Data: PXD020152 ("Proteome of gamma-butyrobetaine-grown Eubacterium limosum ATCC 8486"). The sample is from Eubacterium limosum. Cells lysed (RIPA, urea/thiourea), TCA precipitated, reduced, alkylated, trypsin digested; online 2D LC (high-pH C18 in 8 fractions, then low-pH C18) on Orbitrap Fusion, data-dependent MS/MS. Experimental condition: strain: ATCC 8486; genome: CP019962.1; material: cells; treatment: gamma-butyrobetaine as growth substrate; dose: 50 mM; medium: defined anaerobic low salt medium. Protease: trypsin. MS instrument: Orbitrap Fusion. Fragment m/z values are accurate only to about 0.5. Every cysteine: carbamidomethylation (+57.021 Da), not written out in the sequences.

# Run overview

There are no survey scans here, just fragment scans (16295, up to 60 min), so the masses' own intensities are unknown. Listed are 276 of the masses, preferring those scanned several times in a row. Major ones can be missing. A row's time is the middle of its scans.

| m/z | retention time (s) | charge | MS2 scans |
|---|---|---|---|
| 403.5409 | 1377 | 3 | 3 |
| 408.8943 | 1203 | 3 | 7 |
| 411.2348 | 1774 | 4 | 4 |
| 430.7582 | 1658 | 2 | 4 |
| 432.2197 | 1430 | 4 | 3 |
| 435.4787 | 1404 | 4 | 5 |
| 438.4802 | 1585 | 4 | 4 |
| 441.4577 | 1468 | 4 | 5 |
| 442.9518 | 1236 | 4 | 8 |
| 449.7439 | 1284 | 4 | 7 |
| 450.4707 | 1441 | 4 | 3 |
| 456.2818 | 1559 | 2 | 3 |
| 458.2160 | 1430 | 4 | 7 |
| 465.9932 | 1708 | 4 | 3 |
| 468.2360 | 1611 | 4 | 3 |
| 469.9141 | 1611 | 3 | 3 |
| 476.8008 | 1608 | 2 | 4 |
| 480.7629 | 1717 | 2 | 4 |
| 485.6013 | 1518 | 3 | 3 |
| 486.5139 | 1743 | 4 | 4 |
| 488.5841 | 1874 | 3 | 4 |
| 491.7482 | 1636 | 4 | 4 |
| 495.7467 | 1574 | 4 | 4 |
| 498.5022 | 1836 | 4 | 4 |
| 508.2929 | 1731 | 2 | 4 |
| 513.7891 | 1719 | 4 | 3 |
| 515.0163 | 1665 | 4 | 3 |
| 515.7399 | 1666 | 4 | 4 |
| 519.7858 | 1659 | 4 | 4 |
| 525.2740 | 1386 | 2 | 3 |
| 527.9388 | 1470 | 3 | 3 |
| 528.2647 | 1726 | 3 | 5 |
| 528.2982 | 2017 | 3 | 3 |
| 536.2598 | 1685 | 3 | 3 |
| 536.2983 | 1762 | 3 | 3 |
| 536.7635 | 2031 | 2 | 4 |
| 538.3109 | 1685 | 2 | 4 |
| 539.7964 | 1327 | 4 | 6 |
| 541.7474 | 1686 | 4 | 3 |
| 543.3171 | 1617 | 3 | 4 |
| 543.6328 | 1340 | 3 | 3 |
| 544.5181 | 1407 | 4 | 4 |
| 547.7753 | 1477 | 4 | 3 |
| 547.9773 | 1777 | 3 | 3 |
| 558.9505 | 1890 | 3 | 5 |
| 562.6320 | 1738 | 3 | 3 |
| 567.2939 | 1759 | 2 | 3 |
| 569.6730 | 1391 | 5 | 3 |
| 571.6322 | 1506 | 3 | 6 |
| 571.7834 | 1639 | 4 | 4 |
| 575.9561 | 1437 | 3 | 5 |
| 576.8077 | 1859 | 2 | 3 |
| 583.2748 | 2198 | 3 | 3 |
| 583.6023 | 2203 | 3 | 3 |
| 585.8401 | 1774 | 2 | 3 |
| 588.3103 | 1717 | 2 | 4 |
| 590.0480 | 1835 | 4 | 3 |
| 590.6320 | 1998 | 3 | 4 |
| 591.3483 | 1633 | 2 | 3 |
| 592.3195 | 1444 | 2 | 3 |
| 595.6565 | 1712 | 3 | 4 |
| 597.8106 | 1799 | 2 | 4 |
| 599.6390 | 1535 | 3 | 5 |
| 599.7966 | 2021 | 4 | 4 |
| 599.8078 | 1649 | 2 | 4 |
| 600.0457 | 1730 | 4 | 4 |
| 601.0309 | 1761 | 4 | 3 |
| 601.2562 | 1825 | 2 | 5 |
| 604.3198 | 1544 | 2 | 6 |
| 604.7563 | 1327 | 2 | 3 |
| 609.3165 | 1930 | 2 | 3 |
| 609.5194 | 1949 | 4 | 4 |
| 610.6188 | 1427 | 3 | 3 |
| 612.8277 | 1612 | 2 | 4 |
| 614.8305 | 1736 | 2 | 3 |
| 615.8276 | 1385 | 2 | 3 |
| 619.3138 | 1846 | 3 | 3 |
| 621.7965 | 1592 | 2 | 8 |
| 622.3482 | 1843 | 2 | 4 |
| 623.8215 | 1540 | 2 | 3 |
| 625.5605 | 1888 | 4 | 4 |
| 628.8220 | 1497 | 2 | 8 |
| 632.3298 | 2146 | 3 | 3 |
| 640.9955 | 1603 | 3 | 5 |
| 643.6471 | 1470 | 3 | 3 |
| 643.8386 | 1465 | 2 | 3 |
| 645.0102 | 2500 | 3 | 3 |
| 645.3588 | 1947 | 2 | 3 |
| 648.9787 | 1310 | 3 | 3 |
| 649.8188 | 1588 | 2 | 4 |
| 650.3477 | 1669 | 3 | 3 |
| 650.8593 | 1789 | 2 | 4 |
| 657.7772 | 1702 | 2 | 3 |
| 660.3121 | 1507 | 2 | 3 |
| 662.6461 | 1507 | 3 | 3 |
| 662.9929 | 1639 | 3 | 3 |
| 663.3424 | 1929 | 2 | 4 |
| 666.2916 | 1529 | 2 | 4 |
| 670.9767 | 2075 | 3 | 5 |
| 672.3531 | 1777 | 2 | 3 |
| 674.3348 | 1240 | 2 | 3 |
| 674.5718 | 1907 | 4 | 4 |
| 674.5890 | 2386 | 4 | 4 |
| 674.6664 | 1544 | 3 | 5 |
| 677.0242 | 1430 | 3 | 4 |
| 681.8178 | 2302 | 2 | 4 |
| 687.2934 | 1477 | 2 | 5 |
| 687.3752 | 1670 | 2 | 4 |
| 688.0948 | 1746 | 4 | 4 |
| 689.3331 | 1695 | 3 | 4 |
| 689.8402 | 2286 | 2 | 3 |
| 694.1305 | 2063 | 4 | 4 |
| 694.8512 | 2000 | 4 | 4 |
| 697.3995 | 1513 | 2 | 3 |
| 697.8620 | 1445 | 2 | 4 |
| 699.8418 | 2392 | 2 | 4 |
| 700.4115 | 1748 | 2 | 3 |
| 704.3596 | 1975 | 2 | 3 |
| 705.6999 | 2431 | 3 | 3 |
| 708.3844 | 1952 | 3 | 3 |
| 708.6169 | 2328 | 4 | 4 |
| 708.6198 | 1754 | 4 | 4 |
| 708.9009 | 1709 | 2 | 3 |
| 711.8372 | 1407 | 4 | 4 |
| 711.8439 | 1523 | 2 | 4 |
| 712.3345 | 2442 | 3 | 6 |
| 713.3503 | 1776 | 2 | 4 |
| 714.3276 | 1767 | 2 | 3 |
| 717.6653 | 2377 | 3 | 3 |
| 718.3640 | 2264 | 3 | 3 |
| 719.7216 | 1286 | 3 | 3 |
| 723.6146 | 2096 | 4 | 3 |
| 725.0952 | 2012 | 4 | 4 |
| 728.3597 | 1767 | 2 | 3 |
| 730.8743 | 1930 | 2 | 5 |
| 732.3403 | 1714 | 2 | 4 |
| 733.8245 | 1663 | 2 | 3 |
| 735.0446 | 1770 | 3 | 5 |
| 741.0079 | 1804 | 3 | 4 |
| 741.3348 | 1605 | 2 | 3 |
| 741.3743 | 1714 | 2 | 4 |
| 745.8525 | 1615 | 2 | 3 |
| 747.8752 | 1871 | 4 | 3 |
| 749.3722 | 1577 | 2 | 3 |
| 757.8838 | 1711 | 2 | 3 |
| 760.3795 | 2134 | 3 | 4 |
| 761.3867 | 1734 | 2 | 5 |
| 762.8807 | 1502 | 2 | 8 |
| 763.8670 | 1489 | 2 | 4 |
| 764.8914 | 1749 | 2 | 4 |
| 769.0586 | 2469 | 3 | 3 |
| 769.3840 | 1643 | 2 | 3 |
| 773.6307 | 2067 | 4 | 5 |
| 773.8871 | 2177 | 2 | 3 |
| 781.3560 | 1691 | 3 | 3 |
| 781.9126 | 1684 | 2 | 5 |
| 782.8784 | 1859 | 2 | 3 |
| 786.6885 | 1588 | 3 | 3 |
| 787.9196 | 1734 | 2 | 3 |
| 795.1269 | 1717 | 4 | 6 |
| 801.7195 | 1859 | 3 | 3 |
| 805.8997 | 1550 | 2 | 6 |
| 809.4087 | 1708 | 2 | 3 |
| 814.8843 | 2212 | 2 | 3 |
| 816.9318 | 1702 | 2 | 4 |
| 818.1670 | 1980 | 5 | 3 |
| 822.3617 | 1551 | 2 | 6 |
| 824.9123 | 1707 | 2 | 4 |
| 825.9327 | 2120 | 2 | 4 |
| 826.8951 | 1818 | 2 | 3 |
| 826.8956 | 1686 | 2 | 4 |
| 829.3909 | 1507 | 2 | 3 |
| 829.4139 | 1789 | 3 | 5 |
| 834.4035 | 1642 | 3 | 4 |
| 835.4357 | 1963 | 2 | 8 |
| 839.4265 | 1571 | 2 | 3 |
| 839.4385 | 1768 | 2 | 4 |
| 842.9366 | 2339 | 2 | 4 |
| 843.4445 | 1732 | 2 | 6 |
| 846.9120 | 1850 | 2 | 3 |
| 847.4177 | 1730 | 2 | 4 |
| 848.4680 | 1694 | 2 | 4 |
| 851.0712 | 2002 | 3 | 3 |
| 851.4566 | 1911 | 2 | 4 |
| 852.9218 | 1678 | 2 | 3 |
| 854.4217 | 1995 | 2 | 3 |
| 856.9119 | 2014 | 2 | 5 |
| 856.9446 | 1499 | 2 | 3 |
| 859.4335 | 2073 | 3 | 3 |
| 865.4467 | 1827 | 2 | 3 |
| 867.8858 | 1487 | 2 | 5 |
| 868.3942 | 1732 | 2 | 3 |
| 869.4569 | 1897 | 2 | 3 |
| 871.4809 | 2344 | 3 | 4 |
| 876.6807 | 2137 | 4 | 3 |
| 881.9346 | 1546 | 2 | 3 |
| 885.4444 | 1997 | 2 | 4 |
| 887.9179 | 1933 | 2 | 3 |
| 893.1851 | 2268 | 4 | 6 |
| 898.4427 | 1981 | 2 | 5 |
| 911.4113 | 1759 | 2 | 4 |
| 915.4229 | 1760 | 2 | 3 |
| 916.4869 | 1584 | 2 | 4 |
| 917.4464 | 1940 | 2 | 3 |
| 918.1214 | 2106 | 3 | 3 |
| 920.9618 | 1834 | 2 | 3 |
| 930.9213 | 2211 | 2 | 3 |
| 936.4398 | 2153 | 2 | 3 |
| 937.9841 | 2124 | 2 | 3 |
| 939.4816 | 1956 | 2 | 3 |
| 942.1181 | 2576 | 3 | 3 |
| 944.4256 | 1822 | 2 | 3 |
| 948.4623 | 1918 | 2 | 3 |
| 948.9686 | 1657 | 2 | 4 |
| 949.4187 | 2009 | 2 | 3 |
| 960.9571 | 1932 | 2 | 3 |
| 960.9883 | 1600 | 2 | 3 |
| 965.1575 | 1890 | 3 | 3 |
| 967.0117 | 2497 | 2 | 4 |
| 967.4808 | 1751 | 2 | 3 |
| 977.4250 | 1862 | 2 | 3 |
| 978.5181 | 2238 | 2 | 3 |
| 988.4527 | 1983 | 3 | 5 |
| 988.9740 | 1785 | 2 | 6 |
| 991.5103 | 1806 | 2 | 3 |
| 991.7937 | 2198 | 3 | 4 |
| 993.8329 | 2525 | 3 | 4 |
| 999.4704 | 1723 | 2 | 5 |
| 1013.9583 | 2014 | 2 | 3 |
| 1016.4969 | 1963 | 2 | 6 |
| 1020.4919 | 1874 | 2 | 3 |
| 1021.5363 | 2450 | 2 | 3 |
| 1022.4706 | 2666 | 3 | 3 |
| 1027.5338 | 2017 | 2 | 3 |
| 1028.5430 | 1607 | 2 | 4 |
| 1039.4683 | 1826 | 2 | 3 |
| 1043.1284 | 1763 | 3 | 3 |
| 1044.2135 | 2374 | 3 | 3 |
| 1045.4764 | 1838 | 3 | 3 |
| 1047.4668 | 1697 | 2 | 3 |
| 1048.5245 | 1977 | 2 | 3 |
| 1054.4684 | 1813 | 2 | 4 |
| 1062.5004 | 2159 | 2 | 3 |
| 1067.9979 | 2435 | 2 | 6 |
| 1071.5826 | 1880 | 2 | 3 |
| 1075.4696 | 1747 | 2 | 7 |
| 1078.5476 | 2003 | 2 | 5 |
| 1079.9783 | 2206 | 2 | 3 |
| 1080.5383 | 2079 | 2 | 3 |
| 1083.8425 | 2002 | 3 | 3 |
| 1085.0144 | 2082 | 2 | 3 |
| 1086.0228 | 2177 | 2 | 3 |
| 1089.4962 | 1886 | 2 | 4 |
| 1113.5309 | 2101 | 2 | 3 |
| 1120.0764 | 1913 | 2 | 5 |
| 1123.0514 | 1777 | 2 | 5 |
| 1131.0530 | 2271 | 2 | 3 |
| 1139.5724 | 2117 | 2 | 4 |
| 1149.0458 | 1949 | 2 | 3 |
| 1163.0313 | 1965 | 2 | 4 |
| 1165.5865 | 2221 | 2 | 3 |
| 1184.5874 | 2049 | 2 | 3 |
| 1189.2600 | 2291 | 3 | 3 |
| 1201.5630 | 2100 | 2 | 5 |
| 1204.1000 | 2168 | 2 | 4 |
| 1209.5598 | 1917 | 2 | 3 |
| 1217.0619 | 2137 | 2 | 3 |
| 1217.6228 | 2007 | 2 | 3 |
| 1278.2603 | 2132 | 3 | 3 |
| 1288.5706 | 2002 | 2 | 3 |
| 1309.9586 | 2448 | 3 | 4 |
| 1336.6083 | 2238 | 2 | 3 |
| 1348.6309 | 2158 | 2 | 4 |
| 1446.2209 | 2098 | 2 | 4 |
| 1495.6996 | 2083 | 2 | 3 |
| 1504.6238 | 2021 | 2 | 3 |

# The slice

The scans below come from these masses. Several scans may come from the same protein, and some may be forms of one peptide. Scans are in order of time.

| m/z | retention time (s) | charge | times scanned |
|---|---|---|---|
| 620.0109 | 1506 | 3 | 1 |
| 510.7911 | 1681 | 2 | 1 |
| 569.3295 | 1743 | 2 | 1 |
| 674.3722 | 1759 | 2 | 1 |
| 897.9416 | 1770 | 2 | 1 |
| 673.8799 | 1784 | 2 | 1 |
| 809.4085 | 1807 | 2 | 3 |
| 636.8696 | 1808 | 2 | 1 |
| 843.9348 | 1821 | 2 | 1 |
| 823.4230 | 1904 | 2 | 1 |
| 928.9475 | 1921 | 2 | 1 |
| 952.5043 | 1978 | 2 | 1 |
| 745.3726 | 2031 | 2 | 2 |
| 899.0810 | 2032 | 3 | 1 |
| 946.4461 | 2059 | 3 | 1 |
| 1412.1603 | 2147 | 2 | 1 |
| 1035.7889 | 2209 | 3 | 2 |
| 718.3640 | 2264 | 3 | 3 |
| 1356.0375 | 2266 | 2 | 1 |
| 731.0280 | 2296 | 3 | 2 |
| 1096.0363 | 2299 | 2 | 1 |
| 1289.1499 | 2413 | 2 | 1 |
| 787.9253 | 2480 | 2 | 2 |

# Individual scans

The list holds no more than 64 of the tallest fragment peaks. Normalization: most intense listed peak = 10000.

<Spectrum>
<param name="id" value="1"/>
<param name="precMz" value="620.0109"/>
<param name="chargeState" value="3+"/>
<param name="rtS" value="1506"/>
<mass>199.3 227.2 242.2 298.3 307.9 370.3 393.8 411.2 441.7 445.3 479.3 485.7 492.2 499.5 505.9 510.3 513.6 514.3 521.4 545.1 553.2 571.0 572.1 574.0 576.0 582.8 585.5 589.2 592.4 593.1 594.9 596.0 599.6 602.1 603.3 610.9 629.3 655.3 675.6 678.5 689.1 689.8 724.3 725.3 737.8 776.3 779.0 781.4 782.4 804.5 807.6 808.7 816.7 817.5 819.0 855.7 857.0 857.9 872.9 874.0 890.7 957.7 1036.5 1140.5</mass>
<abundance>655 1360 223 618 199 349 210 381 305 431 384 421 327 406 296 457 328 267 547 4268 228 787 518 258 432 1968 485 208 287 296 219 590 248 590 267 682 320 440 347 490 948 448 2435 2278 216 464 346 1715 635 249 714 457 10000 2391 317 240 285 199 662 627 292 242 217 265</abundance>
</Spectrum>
Proposed peptides: {"ILAIAHVHAQETAENLK": "99%"}
Protein: Fatty acid-binding protein DegV (B2M23_00725, A0AAC9QQP7)
Identified fragments:
  199.3 a2+
  227.2 b2+
  298.3 b3+
  411.2 b4+
  571.0 y10++
  592.4 b11++
  678.5 b13++
  689.1 y12++
  724.3 y13++
  781.4 y14++
  804.5 y7+
  816.7 y15++
  855.7 b8+
  1140.5 y10+

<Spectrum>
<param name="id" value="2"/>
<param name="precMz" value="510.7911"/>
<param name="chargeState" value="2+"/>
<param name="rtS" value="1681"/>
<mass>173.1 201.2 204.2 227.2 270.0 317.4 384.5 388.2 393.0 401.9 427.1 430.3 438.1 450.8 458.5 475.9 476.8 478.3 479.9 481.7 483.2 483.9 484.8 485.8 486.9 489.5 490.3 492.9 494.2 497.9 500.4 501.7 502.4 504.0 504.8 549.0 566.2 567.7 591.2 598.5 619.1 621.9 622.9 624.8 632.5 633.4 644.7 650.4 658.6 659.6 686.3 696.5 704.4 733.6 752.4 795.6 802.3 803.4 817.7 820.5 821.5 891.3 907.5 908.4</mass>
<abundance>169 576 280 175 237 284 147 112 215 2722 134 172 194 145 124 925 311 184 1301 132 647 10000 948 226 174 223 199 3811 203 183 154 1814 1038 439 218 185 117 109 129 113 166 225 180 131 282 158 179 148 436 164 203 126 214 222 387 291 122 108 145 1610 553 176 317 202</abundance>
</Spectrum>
Proposed peptides: {"ISSTMALLGK": "99%"}
Protein: Fatty acid-binding protein DegV (B2M23_00725, A0AAC9QQP7)
Identified fragments:
  201.2 b2+
  204.2 y2+
  317.4 y3+
  401.9 y8-H2O++
  632.5 y6+
  686.3 b7-H2O+
  704.4 b7+
  733.6 y7+
  820.5 y8+
  821.5 y8+ iso1
  907.5 y9+
  908.4 y9+ iso1

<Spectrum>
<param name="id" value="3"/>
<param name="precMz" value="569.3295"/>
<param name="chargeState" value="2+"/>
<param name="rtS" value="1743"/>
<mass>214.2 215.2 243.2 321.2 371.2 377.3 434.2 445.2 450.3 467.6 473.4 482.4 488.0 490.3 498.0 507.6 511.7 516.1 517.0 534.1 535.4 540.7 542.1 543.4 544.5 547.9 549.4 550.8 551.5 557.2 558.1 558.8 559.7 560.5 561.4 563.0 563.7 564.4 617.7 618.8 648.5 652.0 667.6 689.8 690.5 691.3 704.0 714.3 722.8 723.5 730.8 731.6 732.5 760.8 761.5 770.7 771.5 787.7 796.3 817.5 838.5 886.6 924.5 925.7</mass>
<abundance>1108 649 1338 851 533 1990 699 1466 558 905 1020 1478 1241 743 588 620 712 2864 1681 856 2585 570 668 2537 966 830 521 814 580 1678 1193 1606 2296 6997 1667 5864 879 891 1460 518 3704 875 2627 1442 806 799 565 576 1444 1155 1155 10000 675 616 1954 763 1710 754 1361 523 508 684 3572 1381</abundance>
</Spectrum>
Proposed peptides: {"VNYIITISSK": "99%"}
Protein: Fatty acid-binding protein DegV (B2M23_00725, A0AAC9QQP7)
Identified fragments:
  214.2 b2+
  321.2 y3+
  377.3 b3+
  434.2 y4+
  473.4 b4-NH3+
  490.3 b4+
  535.4 y5+
  560.5 prec-H2O++
  648.5 y6+
  761.5 y7+
  817.5 b7+
  886.6 b8-H2O+
  924.5 y8+
  925.7 y8+ iso1

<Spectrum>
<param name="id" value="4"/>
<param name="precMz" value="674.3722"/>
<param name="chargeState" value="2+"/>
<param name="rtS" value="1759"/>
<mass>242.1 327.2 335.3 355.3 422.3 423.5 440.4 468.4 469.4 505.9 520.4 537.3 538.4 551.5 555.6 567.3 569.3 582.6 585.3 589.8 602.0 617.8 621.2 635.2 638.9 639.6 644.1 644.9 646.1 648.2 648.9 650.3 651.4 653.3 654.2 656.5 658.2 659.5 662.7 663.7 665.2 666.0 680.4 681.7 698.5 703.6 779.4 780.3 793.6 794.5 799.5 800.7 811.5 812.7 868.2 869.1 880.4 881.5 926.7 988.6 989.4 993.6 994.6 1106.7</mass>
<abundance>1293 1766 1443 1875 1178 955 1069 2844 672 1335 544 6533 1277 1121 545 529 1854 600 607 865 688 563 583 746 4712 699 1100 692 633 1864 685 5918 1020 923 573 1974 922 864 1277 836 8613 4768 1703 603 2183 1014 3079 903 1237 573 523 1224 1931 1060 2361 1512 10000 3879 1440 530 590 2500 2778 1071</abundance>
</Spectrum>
Proposed peptides: {"LGALLTEIN[Deamidated]SSTK": "98%"}
Protein: Uncharacterized protein (B2M23_07325, A0AAC9QTF2)
Identified fragments:
  242.1 b3+
  327.2 a4+
  335.3 y3+
  355.3 b4+
  422.3 y4+
  440.4 a5+
  468.4 b5+
  469.4 b5+ iso1
  520.4 y5-NH3+
  537.3 y5+
  538.4 y5+ iso1
  551.5 b6-H2O+
  569.3 b6+
  617.8 y12++
  650.3 y6+
  651.4 y6+ iso1
  665.2 prec-H2O++
  680.4 b7-H2O+
  698.5 b7+
  779.4 y7+
  780.3 y7+ iso1
  793.6 b8-H2O+
  794.5 b8-H2O+ iso1
  811.5 b8+
  812.7 b8+ iso1
  880.4 y8+
  881.5 y8+ iso1
  993.6 y9+
  1106.7 y10+

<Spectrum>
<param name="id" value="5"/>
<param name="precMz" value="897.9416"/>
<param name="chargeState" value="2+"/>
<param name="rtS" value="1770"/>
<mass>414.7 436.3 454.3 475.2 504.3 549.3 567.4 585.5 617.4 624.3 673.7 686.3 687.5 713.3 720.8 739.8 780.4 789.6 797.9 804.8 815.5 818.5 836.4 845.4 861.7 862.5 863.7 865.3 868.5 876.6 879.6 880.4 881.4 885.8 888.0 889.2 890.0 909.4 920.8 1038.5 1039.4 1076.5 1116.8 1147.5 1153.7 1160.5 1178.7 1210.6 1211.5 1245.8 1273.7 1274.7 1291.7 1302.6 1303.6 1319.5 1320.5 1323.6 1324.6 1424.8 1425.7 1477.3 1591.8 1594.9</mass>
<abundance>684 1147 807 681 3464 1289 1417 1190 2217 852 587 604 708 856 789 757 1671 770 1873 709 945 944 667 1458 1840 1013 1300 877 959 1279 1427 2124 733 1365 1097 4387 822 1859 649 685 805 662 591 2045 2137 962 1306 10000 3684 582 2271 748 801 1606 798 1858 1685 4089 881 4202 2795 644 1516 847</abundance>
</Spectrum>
Proposed peptides: {"TVGLTIGDEEYIGQDGK": "99%"}
Protein: DUF669 domain-containing protein (B2M23_00130, A0AAC9QQB0)
Identified fragments:
  454.3 b5-H2O+
  504.3 y5+
  567.4 b6-H2O+
  585.5 b6+
  617.4 y6+
  624.3 b7-H2O+
  780.4 y7+
  797.9 y15++
  868.5 b9-H2O+
  889.2 prec-H2O++
  909.4 y8+
  1038.5 y9+
  1153.7 y10+
  1160.5 b11-H2O+
  1178.7 b11+
  1210.6 y11+
  1211.5 y11+ iso1
  1273.7 b12-H2O+
  1274.7 b12-H2O+ iso1
  1291.7 b12+
  1323.6 y12+
  1324.6 y12+ iso1
  1424.8 y13+
  1425.7 y13+ iso1
  1591.8 b15+
  1594.9 y15+

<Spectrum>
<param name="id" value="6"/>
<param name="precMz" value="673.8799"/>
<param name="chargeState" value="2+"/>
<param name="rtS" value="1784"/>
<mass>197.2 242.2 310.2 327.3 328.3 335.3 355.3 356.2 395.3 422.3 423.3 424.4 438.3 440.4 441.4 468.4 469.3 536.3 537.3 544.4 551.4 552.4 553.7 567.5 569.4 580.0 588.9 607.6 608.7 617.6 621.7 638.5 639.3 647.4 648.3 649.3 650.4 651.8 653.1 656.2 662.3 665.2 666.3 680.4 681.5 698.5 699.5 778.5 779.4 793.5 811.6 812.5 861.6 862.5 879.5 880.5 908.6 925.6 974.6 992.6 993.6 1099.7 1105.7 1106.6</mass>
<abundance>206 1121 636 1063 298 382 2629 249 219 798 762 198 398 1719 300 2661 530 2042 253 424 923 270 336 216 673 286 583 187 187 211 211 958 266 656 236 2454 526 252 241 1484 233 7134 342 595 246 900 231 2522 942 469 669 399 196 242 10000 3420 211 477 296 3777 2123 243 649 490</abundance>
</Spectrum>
Relative to scan 4, the neutral mass is about 0.98 Da lighter. Recurring here: scan 4's b4+, b5+, b6+, b7+, b8+, y3+, y4+ and y12++.
Proposed peptides: {"LGALLTEINSSTK": "99%"}
Protein: Uncharacterized protein (B2M23_07325, A0AAC9QTF2)
Identified fragments:
  242.2 b3+
  327.3 a4+
  335.3 y3+
  355.3 b4+
  356.2 b4+ iso1
  422.3 y4+
  440.4 a5+ or y8++
  468.4 b5+
  469.3 b5+ iso1
  536.3 y5+
  537.3 y5+ iso1
  551.4 b6-H2O+
  552.4 b6-H2O+ iso1
  569.4 b6+
  588.9 y11++
  617.6 y12++
  649.3 y6+
  650.4 y6+ iso1
  665.2 prec-H2O++
  680.4 b7-H2O+
  681.5 b7-H2O+ iso1
  698.5 b7+
  699.5 b7+ iso1
  778.5 y7+
  779.4 y7+ iso1
  793.5 b8-H2O+
  811.6 b8+
  812.5 b8+ iso1
  861.6 y8-H2O+
  862.5 y8-NH3+
  879.5 y8+
  880.5 y8+ iso1
  908.6 b9-NH3+
  925.6 b9+
  974.6 y9-H2O+
  992.6 y9+
  993.6 y9+ iso1
  1099.7 b11+
  1105.7 y10+
  1106.6 y10+ iso1

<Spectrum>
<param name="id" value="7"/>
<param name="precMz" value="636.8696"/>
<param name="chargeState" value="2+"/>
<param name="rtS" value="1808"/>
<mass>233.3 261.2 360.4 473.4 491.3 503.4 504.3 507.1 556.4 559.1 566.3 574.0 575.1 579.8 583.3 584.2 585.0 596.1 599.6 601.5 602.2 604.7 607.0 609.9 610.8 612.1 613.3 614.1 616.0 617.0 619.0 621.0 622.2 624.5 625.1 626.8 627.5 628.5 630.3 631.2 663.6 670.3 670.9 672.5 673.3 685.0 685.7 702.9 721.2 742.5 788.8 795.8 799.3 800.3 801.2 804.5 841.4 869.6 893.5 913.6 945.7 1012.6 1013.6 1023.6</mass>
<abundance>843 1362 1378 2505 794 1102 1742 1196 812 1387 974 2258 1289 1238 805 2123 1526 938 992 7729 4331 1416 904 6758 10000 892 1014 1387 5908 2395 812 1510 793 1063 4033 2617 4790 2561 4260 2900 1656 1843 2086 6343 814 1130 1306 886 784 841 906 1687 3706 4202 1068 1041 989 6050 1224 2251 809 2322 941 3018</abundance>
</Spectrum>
Proposed peptides: {"FIVIQPGETIR": "99%"}
Protein: DUF1638 domain-containing protein (B2M23_03235, A0AAC9QRY8)
Identified fragments:
  233.3 a2+
  261.2 b2+
  360.4 b3+
  473.4 b4+
  507.1 y9++
  601.5 b5+
  627.5 prec-H2O++
  672.5 y6+
  673.3 y6+ iso1
  800.3 y7+
  801.2 y7+ iso1
  913.6 y8+
  1012.6 y9+
  1013.6 y9+ iso1

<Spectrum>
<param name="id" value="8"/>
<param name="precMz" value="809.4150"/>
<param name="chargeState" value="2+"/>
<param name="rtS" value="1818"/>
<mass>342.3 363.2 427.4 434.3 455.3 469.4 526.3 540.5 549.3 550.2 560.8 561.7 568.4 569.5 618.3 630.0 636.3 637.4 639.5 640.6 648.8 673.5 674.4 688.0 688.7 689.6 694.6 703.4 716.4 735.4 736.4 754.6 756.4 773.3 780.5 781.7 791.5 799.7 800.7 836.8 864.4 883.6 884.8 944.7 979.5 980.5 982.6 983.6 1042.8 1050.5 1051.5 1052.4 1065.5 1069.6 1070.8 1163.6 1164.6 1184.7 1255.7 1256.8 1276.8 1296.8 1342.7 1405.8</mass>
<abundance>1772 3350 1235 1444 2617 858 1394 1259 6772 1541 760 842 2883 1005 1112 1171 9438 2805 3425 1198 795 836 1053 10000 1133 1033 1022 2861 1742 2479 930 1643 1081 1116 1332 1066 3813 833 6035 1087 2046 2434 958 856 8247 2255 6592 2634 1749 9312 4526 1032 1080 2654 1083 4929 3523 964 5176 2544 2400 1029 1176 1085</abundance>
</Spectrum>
Proposed peptides: {"LVEIIADEVSDASEK": "99%"}
Protein: Fatty acid-binding protein DegV (B2M23_00725, A0AAC9QQP7)
Identified fragments:
  342.3 b3+
  363.2 y3+
  427.4 a4+
  434.3 y4+
  455.3 b4+
  540.5 a5+
  549.3 y5+
  550.2 y5+ iso1
  568.4 b5+
  569.5 b5+ iso1
  618.3 y6-H2O+
  636.3 y6+
  637.4 y6+ iso1
  639.5 b6+
  640.6 b6+ iso1
  703.4 y13++
  735.4 y7+
  736.4 y7+ iso1
  754.6 b7+
  800.7 prec-H2O++
  864.4 y8+
  883.6 b8+
  979.5 y9+
  980.5 y9+ iso1
  982.6 b9+
  983.6 b9+ iso1
  1050.5 y10+
  1051.5 y10+ iso1
  1069.6 b10+
  1070.8 b10+ iso1
  1163.6 y11+
  1164.6 y11+ iso1
  1184.7 b11+
  1255.7 b12+
  1256.8 b12+ iso1
  1276.8 y12+
  1342.7 b13+
  1405.8 y13+

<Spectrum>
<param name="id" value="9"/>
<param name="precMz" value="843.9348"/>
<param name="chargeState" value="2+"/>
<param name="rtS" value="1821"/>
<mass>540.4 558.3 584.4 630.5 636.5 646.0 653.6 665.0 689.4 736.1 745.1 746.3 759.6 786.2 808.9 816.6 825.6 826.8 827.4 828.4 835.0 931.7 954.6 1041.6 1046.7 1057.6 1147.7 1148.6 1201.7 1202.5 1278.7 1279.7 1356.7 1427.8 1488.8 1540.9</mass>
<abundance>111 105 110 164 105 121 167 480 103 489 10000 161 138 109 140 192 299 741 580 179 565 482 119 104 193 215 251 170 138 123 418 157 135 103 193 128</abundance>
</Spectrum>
Proposed peptides: {"VVPIMTDN[Deamidated]GEGEIALK": "98%"}
Protein: Fatty acid-binding protein DegV (B2M23_00725, A0AAC9QQP7)
Identified fragments:
  630.5 y6+
  736.1 y14-H2O++
  745.1 y14++
  835.0 prec-H2O++
  931.7 y9+
  1057.6 b10+
  1147.7 y11+
  1148.6 y11+ iso1
  1278.7 y12+
  1279.7 y12+ iso1
  1540.9 b15+

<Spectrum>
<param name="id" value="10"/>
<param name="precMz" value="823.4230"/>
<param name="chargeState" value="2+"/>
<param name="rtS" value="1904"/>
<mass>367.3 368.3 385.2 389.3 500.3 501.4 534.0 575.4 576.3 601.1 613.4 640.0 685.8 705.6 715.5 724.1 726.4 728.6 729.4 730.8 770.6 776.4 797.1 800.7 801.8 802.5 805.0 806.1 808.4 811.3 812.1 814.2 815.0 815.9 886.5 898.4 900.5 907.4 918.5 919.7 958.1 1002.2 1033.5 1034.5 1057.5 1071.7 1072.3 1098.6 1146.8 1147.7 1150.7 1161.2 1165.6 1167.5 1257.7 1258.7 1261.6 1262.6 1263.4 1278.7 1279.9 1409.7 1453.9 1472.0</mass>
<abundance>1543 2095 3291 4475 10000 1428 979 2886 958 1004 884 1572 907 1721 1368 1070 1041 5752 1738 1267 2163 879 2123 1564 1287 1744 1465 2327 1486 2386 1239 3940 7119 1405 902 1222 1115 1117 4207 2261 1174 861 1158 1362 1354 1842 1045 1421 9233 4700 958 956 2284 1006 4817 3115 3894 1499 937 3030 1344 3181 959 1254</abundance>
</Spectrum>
Proposed peptides: {"RIDDLDTIEADLTR": "99%"}
Protein: Uncharacterized protein (B2M23_07325, A0AAC9QTF2)
Identified fragments:
  367.3 b3-H2O+
  368.3 b3-NH3+
  385.2 b3+
  389.3 y3+
  500.3 b4+
  501.4 b4+ iso1
  575.4 y5+
  576.3 y5+ iso1
  613.4 b5+
  728.6 b6+
  729.4 b6+ iso1
  814.2 prec-H2O++
  918.5 y8+
  919.7 y8+ iso1
  1033.5 y9+
  1071.7 b9+
  1146.8 y10+
  1147.7 y10+ iso1
  1257.7 b11+
  1258.7 b11+ iso1
  1261.6 y11+
  1262.6 y11+ iso1

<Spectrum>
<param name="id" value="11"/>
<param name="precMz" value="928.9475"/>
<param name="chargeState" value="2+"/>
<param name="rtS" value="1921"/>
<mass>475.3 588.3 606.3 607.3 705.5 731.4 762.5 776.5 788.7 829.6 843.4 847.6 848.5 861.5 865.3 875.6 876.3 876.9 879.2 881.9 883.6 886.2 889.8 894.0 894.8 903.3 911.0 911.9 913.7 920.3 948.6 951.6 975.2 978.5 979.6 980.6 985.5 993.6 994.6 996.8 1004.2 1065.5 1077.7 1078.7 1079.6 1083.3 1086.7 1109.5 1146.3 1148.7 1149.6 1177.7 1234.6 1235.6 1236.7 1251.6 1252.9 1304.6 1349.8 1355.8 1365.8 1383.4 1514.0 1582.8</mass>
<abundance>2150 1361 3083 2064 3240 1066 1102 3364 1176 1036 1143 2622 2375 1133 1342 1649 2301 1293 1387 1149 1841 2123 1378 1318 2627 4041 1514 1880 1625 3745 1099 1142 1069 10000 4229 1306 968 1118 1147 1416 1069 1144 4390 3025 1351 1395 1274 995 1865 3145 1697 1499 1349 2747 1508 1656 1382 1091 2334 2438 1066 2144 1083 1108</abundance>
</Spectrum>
Proposed peptides: {"LSGSYNSAVMAAVMAQEK": "99%"}
Protein: Fatty acid-binding protein DegV (B2M23_00725, A0AAC9QQP7)
Identified fragments:
  475.3 y4+
  588.3 y5-H2O+
  606.3 y5+
  705.5 y6+
  762.5 b8-H2O+
  776.5 y7+
  847.6 y8+
  861.5 b9-H2O+
  920.3 prec-H2O++
  978.5 y9+
  979.6 y9+ iso1
  993.6 b10-NH3+
  1077.7 y10+
  1078.7 y10+ iso1
  1148.7 y11+
  1149.6 y11+ iso1
  1234.6 b13-NH3+
  1235.6 y12+
  1236.7 y12+ iso1
  1251.6 b13+
  1349.8 y13+
  1365.8 b14-NH3+
  1582.8 y15-NH3+

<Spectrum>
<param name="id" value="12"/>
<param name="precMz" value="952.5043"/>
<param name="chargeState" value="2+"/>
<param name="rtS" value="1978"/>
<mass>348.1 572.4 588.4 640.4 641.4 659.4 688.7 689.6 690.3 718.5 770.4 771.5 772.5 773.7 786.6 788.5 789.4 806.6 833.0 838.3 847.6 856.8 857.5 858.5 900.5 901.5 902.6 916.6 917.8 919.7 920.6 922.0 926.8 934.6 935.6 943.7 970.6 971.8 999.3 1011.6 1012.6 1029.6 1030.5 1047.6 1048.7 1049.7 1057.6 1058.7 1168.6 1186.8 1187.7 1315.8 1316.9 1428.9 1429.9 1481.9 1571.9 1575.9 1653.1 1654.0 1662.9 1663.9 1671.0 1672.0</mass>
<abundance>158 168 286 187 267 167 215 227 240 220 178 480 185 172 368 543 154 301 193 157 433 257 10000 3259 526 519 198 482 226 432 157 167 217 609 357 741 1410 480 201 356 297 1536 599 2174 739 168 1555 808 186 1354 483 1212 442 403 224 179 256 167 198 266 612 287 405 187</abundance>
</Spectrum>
Proposed peptides: {"LQSFLEESLPANEIVSK": "99%"}
Protein: Fatty acid-binding protein DegV (B2M23_00725, A0AAC9QQP7)
Identified fragments:
  572.4 b5-NH3+
  689.6 y6+
  718.5 b6+
  788.5 y14++
  847.6 b7+
  857.5 y8+
  858.5 y8+ iso1
  916.6 b8-H2O+
  934.6 b8+
  935.6 b8+ iso1
  943.7 prec-H2O++
  970.6 y9+
  971.8 y9+ iso1
  1029.6 b9-H2O+
  1030.5 b9-H2O+ iso1
  1047.6 b9+
  1048.7 b9+ iso1
  1057.6 y10+
  1058.7 y10+ iso1
  1186.8 y11+
  1315.8 y12+
  1316.9 y12+ iso1
  1428.9 y13+
  1429.9 y13+ iso1
  1571.9 b14+
  1654.0 b15-NH3+
  1662.9 y15+
  1663.9 y15+ iso1
  1671.0 b15+
  1672.0 b15+ iso1

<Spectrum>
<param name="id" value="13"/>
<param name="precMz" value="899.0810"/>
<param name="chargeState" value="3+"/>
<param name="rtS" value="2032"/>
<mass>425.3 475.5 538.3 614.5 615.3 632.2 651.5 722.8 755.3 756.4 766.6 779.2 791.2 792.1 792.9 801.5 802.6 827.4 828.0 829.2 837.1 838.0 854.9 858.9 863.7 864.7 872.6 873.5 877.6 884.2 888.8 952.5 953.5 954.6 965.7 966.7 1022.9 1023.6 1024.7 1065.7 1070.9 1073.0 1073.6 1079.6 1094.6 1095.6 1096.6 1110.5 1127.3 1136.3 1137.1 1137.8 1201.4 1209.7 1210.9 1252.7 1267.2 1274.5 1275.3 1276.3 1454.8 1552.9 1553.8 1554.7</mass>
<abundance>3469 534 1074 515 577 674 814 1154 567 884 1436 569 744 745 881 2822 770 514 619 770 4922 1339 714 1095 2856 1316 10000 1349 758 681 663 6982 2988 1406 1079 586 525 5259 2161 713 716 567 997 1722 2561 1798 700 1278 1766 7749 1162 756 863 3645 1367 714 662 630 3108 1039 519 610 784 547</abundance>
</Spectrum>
Proposed peptides: {"YPDCQVHVLDSESAAAGEDLLFMK": "99%"}
Protein: Fatty acid-binding protein DegV (B2M23_00725, A0AAC9QQP7)
Identified fragments:
  425.3 y3+
  538.3 y4+
  614.5 b10++
  651.5 y5+
  722.8 b12++
  766.6 y6+
  801.5 b14++
  828.0 b15-H2O++
  837.1 b15++
  863.7 b16-H2O++
  872.6 b16++
  877.6 y7-H2O+
  952.5 y8+
  953.5 y8+ iso1
  965.7 b18++
  1022.9 b19++
  1023.6 y9+
  1024.7 y9+ iso1
  1079.6 b20++
  1094.6 y10+
  1127.3 b21-H2O++
  1136.3 b21++
  1209.7 b22++
  1252.7 y12+
  1275.3 b23++

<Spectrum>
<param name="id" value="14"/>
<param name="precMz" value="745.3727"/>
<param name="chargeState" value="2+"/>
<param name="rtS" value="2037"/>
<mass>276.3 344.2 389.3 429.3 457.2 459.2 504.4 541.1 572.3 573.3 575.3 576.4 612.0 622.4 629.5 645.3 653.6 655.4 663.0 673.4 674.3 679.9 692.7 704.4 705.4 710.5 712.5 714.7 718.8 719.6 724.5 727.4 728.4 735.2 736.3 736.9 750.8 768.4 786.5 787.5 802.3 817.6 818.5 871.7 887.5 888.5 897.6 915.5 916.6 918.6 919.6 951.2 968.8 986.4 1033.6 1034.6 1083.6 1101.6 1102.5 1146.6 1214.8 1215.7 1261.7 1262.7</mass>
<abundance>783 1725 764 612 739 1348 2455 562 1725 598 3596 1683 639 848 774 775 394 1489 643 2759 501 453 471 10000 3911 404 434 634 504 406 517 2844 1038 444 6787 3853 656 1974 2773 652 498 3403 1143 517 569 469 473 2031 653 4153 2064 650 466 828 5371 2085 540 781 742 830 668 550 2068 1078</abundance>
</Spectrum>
Against scan 10, the neutral mass is about 156.10 Da lighter. Shared peaks include scan 10's y3+, y5+, y8+, y9+, y10+ and y11+. Shifted by that mass: scan 10's b4+ to 344.2 (b3+ here), b5+ to 457.2 (b4+ here), b6+ to 572.3 (b5+ here), b9+ to 915.5 (b8+ here), b11+ to 1101.6 (b10+ here).
Proposed peptides: {"IDDLDTIEADLTR": "99%"}
Protein: Uncharacterized protein (B2M23_07325, A0AAC9QTF2)
Identified fragments:
  276.3 y2+
  344.2 b3+
  389.3 y3+
  429.3 a4+
  457.2 b4+
  504.4 y4+
  572.3 b5+
  573.3 b5+ iso1
  575.3 y5+
  576.4 y5+ iso1
  622.4 y11-H2O++
  655.4 b6-H2O+
  673.4 b6+
  674.3 b6+ iso1
  704.4 y6+
  705.4 y6+ iso1
  736.3 prec-H2O++
  768.4 b7-H2O+
  786.5 b7+
  787.5 b7+ iso1
  817.6 y7+
  818.5 y7+ iso1
  887.5 a8+
  897.6 b8-H2O+
  915.5 b8+
  916.6 b8+ iso1
  918.6 y8+
  919.6 y8+ iso1
  1033.6 y9+
  1034.6 y9+ iso1
  1083.6 b10-H2O+
  1101.6 b10+
  1146.6 y10+
  1214.8 b11+
  1215.7 b11+ iso1
  1261.7 y11+
  1262.7 y11+ iso1

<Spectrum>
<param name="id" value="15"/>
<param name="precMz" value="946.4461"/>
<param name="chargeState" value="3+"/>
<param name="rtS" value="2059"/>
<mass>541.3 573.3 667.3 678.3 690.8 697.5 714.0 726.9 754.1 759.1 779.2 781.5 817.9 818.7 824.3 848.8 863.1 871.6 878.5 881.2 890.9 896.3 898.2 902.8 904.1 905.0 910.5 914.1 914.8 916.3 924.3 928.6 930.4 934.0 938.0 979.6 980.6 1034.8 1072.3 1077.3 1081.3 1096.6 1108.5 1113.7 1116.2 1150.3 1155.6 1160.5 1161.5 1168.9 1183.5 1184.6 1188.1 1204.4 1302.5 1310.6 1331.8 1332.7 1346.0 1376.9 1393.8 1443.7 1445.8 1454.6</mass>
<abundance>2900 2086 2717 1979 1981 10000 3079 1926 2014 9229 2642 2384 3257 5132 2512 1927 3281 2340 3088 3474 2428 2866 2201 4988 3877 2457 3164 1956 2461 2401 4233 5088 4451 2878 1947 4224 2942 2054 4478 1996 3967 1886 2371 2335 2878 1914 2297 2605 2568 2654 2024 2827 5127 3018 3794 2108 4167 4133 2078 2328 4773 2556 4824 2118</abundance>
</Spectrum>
Proposed peptides: {"DNGIEVLSGEVAM[Oxidation]IPSTETSLSEEDAK": "90%"}
Protein: Probable transcriptional regulatory protein B2M23_19885 (B2M23_19885, A0AAC9QY05)
Identified fragments:
  573.3 y5-H2O+
  678.3 y6+
  697.5 y13++
  714.0 b14-H2O++
  754.1 y14++
  863.1 y16++
  878.5 y8+
  930.4 b18++
  979.6 y9+
  1096.6 b11-NH3+ or y21-H2O++
  1108.5 y10+
  1113.7 b11+
  1184.6 b12+
  1310.6 b25++
  1331.8 b13+
  1332.7 b13+ iso1
  1393.8 y13+

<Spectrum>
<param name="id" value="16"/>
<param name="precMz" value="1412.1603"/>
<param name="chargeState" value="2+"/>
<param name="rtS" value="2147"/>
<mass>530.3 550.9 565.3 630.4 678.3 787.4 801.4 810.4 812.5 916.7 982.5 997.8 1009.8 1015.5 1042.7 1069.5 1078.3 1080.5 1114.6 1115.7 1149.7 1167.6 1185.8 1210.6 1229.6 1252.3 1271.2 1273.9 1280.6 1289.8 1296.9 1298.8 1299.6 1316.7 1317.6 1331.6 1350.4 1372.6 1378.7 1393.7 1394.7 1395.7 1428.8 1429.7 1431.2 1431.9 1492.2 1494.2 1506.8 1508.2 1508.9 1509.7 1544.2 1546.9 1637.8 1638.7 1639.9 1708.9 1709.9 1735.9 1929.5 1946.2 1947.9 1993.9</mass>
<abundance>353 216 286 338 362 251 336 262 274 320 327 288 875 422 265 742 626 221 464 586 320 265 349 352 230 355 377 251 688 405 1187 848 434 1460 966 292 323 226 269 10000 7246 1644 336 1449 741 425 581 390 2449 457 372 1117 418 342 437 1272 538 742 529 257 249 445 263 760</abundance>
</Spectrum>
Proposed peptides: {"DN[Deamidated]GIEVLSGEVAMIPSTETSLSEEDAK picked at isotope +1": "85%", "other": "15%"}
Protein: Probable transcriptional regulatory protein B2M23_19885 (B2M23_19885, A0AAC9QY05)
Identified fragments:
  530.3 b5+
  678.3 y6+
  801.4 a8+
  812.5 b8-NH3+
  1015.5 b10+
  1114.6 b11+
  1167.6 b12-H2O+
  1185.8 b12+
  1296.9 y25++ or y12+
  1298.8 b13-H2O+
  1316.7 b13+
  1317.6 b13+ iso1
  1393.7 y13+
  1394.7 y13+ iso1
  1429.7 b14+
  1506.8 y14+
  1508.9 b15-H2O+
  1509.7 b15-NH3+
  1637.8 y15+
  1708.9 y16+
  1709.9 y16+ iso1
  1993.9 y19+

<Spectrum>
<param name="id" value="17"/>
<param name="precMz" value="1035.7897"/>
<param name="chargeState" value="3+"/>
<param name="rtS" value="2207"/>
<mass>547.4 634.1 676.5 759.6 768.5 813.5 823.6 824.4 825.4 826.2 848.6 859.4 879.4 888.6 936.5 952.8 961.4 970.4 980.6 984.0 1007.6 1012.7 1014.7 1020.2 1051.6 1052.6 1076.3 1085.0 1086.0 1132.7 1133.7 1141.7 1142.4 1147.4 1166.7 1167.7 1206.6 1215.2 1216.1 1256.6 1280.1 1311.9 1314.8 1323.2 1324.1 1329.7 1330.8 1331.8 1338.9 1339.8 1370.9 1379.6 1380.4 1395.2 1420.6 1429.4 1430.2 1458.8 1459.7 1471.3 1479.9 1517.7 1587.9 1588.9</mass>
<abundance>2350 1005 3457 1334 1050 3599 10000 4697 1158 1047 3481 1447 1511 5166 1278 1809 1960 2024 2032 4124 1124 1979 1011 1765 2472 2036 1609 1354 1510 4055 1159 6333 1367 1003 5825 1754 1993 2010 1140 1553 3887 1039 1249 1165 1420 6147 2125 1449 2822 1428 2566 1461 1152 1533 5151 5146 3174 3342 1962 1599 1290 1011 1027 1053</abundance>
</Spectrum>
Proposed peptides: {"EWLSNRDEDQDEEEYDDIFESLVTK picked at isotope +1": "98%"}
Protein: Uncharacterized protein (B2M23_07325, A0AAC9QTF2)
Identified fragments:
  547.4 y5+
  676.5 y6+
  759.6 b12++
  768.5 b6-H2O+
  823.6 y7+
  824.4 y7+ iso1
  888.6 b14++
  936.5 y8+
  980.6 y16++
  1051.6 y9+
  1052.6 y9+ iso1
  1085.0 b17++
  1132.7 b18-H2O++
  1141.7 b18++
  1166.7 y10+
  1167.7 y10+ iso1
  1215.2 b19++
  1256.6 b10-NH3+
  1323.2 b21++
  1329.7 y11+
  1330.8 y11+ iso1
  1338.9 y22++
  1379.6 b22++
  1395.2 y23++
  1429.4 b23++
  1458.8 y12+
  1459.7 y12+ iso1
  1479.9 b24++
  1517.7 b12+
  1587.9 y13+
  1588.9 y13+ iso1

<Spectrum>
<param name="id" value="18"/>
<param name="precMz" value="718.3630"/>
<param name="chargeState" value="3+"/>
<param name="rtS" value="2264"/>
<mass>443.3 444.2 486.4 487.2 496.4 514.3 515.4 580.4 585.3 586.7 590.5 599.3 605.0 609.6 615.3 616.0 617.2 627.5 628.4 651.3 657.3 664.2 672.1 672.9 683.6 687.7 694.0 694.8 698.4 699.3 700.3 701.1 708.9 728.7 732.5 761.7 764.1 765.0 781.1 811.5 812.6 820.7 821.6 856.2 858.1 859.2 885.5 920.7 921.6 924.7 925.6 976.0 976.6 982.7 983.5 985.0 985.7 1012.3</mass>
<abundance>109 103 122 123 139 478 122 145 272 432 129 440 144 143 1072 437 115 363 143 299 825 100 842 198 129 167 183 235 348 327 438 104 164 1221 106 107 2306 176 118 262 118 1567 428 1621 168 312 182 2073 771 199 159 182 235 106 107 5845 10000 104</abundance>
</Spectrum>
Proposed peptides: not identified

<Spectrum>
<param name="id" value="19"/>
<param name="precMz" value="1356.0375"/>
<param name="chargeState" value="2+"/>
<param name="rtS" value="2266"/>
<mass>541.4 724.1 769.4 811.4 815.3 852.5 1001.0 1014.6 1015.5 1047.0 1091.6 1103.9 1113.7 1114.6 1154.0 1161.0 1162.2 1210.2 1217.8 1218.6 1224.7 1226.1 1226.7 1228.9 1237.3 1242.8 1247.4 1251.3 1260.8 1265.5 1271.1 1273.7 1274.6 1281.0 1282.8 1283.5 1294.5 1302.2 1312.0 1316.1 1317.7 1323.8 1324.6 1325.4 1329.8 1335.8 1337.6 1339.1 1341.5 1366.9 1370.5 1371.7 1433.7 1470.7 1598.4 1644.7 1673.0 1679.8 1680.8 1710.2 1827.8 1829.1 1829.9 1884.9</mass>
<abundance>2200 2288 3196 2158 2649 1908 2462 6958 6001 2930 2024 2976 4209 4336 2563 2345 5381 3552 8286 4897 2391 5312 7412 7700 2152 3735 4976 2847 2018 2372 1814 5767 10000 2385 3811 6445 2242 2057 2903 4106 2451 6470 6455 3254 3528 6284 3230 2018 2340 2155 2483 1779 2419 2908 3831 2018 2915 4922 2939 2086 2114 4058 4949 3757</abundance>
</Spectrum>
Proposed peptides: {"MLDM[Oxidation]FDDNDDIQEVWHNWNEE": "60%", "M[Oxidation]LDMFDDNDDIQEVWHNWNEE": "35%"}
Protein: Probable transcriptional regulatory protein B2M23_19885 (B2M23_19885, A0AAC9QY05)
Identified fragments (best match):
  769.4 b6+
  811.4 y6-NH3+
  1014.6 y7+
  1113.7 y8+ or b9+
  1224.7 y9-H2O+
  1242.8 y9+
  1282.8 b20++
  1341.5 b11+
  1679.8 b14-H2O+
  1827.8 y14+

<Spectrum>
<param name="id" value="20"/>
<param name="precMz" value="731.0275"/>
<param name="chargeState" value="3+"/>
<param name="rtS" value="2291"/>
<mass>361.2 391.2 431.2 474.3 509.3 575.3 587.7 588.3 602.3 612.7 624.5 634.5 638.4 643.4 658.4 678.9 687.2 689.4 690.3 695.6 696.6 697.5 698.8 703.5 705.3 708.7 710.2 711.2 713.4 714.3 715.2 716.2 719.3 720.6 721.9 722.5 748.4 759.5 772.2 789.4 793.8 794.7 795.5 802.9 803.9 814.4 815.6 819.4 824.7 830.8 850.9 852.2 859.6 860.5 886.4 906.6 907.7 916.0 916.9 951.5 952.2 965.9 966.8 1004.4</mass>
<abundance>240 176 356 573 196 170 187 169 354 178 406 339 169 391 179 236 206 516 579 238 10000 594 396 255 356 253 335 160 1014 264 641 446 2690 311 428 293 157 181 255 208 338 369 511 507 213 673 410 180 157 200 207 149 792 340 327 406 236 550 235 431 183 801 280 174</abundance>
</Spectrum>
Proposed peptides: {"IDDEELVDQDLSTMLLVDK": "99%"}
Protein: Fatty acid-binding protein DegV (B2M23_00725, A0AAC9QQP7)
Identified fragments:
  361.2 y3+
  474.3 y4+
  602.3 b5+
  689.4 y12++
  795.5 y14++
  814.4 b7+
  815.6 b7+ iso1
  906.6 y8+
  907.7 y8+ iso1
  965.9 b17++

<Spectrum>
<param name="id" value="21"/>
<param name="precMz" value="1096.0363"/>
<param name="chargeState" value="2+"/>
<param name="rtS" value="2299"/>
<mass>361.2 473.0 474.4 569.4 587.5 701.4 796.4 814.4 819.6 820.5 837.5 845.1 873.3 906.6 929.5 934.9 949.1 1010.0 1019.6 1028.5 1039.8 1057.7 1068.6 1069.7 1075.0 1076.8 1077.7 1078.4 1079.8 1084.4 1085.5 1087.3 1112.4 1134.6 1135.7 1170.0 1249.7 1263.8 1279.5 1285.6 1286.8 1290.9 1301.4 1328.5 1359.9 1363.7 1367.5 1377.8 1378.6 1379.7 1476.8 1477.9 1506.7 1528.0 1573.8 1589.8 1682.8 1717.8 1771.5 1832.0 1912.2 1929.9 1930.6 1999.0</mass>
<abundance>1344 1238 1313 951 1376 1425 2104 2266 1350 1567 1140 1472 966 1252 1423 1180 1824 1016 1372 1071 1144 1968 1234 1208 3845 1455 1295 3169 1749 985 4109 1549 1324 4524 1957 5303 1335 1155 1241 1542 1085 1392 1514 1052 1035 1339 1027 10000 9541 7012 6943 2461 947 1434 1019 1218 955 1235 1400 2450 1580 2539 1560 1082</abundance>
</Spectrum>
The same neutral mass as scan 20, at another charge and at about the same time. Recurring here: scan 20's b7+, y3+, y4+ and y8+.
Proposed peptides: {"IDDEELVDQDLSTMLLVDK": "99%"}
Protein: Fatty acid-binding protein DegV (B2M23_00725, A0AAC9QQP7)
Identified fragments:
  361.2 y3+
  474.4 y4+
  569.4 y5-H2O+
  587.5 y5+
  701.4 y6-NH3+
  796.4 b7-H2O+
  814.4 b7+
  906.6 y8+
  929.5 b8+
  1019.6 y9+
  1087.3 prec-H2O++
  1134.6 y10+
  1135.7 y10+ iso1
  1285.6 b11+
  1286.8 b11+ iso1
  1377.8 y12+
  1476.8 y13+
  1477.9 y13+ iso1
  1589.8 y14+
  1717.8 b15+
  1929.9 b17+

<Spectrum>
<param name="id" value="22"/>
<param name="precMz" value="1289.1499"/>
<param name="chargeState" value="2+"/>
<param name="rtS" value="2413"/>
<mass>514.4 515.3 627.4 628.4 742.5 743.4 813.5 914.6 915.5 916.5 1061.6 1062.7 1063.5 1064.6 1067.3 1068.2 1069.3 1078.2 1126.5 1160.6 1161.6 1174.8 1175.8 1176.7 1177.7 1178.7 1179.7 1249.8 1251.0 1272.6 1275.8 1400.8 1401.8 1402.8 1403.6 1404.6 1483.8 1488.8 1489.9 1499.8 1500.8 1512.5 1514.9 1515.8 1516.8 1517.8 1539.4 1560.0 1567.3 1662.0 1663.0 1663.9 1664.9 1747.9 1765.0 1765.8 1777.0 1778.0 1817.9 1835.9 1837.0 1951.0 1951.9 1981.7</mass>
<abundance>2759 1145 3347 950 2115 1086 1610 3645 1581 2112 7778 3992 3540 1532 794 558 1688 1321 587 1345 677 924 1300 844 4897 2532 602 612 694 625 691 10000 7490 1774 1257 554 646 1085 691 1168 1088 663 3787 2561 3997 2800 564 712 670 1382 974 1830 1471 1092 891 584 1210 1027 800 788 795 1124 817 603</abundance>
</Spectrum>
Proposed peptides: {"IIVDSCLDFNPEIFTADLPLER": "99%"}
Protein: Fatty acid-binding protein DegV (B2M23_00725, A0AAC9QQP7)
Identified fragments:
  514.4 y4+
  515.3 y4+ iso1
  627.4 y5+
  628.4 y5+ iso1
  742.5 y6+
  743.4 y6+ iso1
  813.5 y7+
  914.6 y8+
  915.5 y8+ iso1
  916.5 b8+
  1061.6 y9+
  1062.7 y9+ iso1
  1069.3 y18++
  1126.5 y19++
  1160.6 b10-NH3+
  1161.6 b10-NH3+ iso1
  1174.8 y10+
  1177.7 b10+
  1178.7 b10+ iso1
  1400.8 y12+
  1401.8 y12+ iso1
  1499.8 b13-NH3+
  1500.8 b13-NH3+ iso1
  1514.9 y13+
  1515.8 y13+ iso1
  1516.8 b13+
  1517.8 b13+ iso1
  1662.0 y14+
  1663.0 y14+ iso1
  1663.9 b14+
  1664.9 b14+ iso1
  1747.9 b15-NH3+
  1765.0 b15+
  1765.8 b15+ iso1
  1777.0 y15+
  1778.0 y15+ iso1
  1817.9 b16-H2O+
  1835.9 b16+
  1837.0 b16+ iso1
  1951.0 b17+
  1951.9 b17+ iso1

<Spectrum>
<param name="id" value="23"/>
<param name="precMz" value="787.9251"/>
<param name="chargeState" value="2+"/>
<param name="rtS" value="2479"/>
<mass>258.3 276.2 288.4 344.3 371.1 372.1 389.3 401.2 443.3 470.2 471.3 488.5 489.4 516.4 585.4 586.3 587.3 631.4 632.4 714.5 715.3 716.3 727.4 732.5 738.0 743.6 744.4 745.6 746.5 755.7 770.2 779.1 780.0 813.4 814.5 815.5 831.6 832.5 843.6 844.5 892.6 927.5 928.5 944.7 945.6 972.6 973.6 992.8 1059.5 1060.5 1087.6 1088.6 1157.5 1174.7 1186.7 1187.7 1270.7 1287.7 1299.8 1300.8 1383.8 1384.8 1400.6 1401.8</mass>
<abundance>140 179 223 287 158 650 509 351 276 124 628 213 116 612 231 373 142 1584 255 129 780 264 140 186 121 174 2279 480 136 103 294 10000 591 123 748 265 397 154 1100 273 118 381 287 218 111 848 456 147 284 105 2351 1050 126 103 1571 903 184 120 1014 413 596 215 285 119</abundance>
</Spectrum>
Proposed peptides: {"QFIVDEVLDDLIR": "99%"}
Protein: Uncharacterized protein (B2M23_07325, A0AAC9QTF2)
Identified fragments:
  276.2 b2+
  288.4 y2+
  372.1 b3-NH3+
  389.3 b3+
  401.2 y3+
  471.3 b4-NH3+
  488.5 b4+
  516.4 y4+
  585.4 b5-H2O+
  586.3 b5-NH3+
  587.3 b5-NH3+ iso1
  631.4 y5+
  632.4 y5+ iso1
  715.3 b6-NH3+
  716.3 b6-NH3+ iso1
  744.4 y6+
  745.6 y6+ iso1
  779.1 prec-H2O++
  813.4 b7-H2O+
  814.5 b7-NH3+
  815.5 b7-NH3+ iso1
  831.6 b7+
  832.5 b7+ iso1
  843.6 y7+
  844.5 y7+ iso1
  927.5 b8-NH3+
  928.5 b8-NH3+ iso1
  944.7 b8+
  945.6 b8+ iso1
  972.6 y8+
  973.6 y8+ iso1
  1059.5 b9+
  1060.5 b9+ iso1
  1087.6 y9+
  1088.6 y9+ iso1
  1186.7 y10+
  1187.7 y10+ iso1
  1287.7 b11+
  1299.8 y11+
  1300.8 y11+ iso1
  1383.8 b12-NH3+
  1384.8 b12-NH3+ iso1
  1400.6 b12+
  1401.8 b12+ iso1

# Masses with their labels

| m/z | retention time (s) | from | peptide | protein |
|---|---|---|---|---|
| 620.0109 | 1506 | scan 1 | ILAIAHVHAQETAENLK | Fatty acid-binding protein DegV (A0AAC9QQP7) |
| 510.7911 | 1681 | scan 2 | ISSTMALLGK | Fatty acid-binding protein DegV (A0AAC9QQP7) |
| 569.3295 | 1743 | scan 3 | VNYIITISSK | Fatty acid-binding protein DegV (A0AAC9QQP7) |
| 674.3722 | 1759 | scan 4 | LGALLTEIN[Deamidated]SSTK | Uncharacterized protein (A0AAC9QTF2) |
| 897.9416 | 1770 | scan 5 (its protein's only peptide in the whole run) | TVGLTIGDEEYIGQDGK | DUF669 domain-containing protein (A0AAC9QQB0) (rests on one peptide) |
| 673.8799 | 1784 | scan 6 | LGALLTEINSSTK | Uncharacterized protein (A0AAC9QTF2) |
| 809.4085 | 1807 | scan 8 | LVEIIADEVSDASEK | Fatty acid-binding protein DegV (A0AAC9QQP7) |
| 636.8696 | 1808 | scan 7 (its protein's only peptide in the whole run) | FIVIQPGETIR | DUF1638 domain-containing protein (A0AAC9QRY8) (rests on one peptide) |
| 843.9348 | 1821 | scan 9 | VVPIMTDN[Deamidated]GEGEIALK | Fatty acid-binding protein DegV (A0AAC9QQP7) |
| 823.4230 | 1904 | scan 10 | RIDDLDTIEADLTR | Uncharacterized protein (A0AAC9QTF2) |
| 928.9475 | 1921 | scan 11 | LSGSYNSAVMAAVMAQEK | Fatty acid-binding protein DegV (A0AAC9QQP7) |
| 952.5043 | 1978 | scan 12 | LQSFLEESLPANEIVSK | Fatty acid-binding protein DegV (A0AAC9QQP7) |
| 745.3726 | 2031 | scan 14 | IDDLDTIEADLTR | Uncharacterized protein (A0AAC9QTF2) |
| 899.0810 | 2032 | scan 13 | YPDCQVHVLDSESAAAGEDLLFMK | Fatty acid-binding protein DegV (A0AAC9QQP7) |
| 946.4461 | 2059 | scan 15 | DNGIEVLSGEVAM[Oxidation]IPSTETSLSEEDAK | Probable transcriptional regulatory protein B2M23_19885 (A0AAC9QY05) |
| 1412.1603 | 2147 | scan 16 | DN[Deamidated]GIEVLSGEVAMIPSTETSLSEEDAK picked at isotope +1 | Probable transcriptional regulatory protein B2M23_19885 (A0AAC9QY05) |
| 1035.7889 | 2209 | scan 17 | EWLSNRDEDQDEEEYDDIFESLVTK picked at isotope +1 | Uncharacterized protein (A0AAC9QTF2) |
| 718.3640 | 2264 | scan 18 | unlabelled | - |
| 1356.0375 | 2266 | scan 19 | MLDM[Oxidation]FDDNDDIQEVWHNWNEE (site uncertain) | Probable transcriptional regulatory protein B2M23_19885 (A0AAC9QY05) |
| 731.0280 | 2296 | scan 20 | IDDEELVDQDLSTMLLVDK | Fatty acid-binding protein DegV (A0AAC9QQP7) |
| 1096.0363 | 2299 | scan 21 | IDDEELVDQDLSTMLLVDK | Fatty acid-binding protein DegV (A0AAC9QQP7) |
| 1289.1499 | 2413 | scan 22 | IIVDSCLDFNPEIFTADLPLER | Fatty acid-binding protein DegV (A0AAC9QQP7) |
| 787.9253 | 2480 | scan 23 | QFIVDEVLDDLIR | Uncharacterized protein (A0AAC9QTF2) |

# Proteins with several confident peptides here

- Scans 1, 2, 3, 8, 9, 11, 12, 13, 20, 21 and 22: 10 peptides of Fatty acid-binding protein DegV (B2M23_00725, A0AAC9QQP7). These scans cover residues 5-26, 33-51, 78-146, 172-181, 185-200 and 213-244 of its 278 residues.
- Scans 4, 6, 10, 14, 17 and 23: 5 peptides of Uncharacterized protein (B2M23_07325, A0AAC9QTF2). These scans cover residues 133-157, 352-364, 410-422 and 430-443 of its 504 residues.
- Scans 15, 16 and 19: 2 peptides of Probable transcriptional regulatory protein B2M23_19885 (B2M23_19885, A0AAC9QY05). These scans cover residues 190-216 and 221-241 of its 241 residues.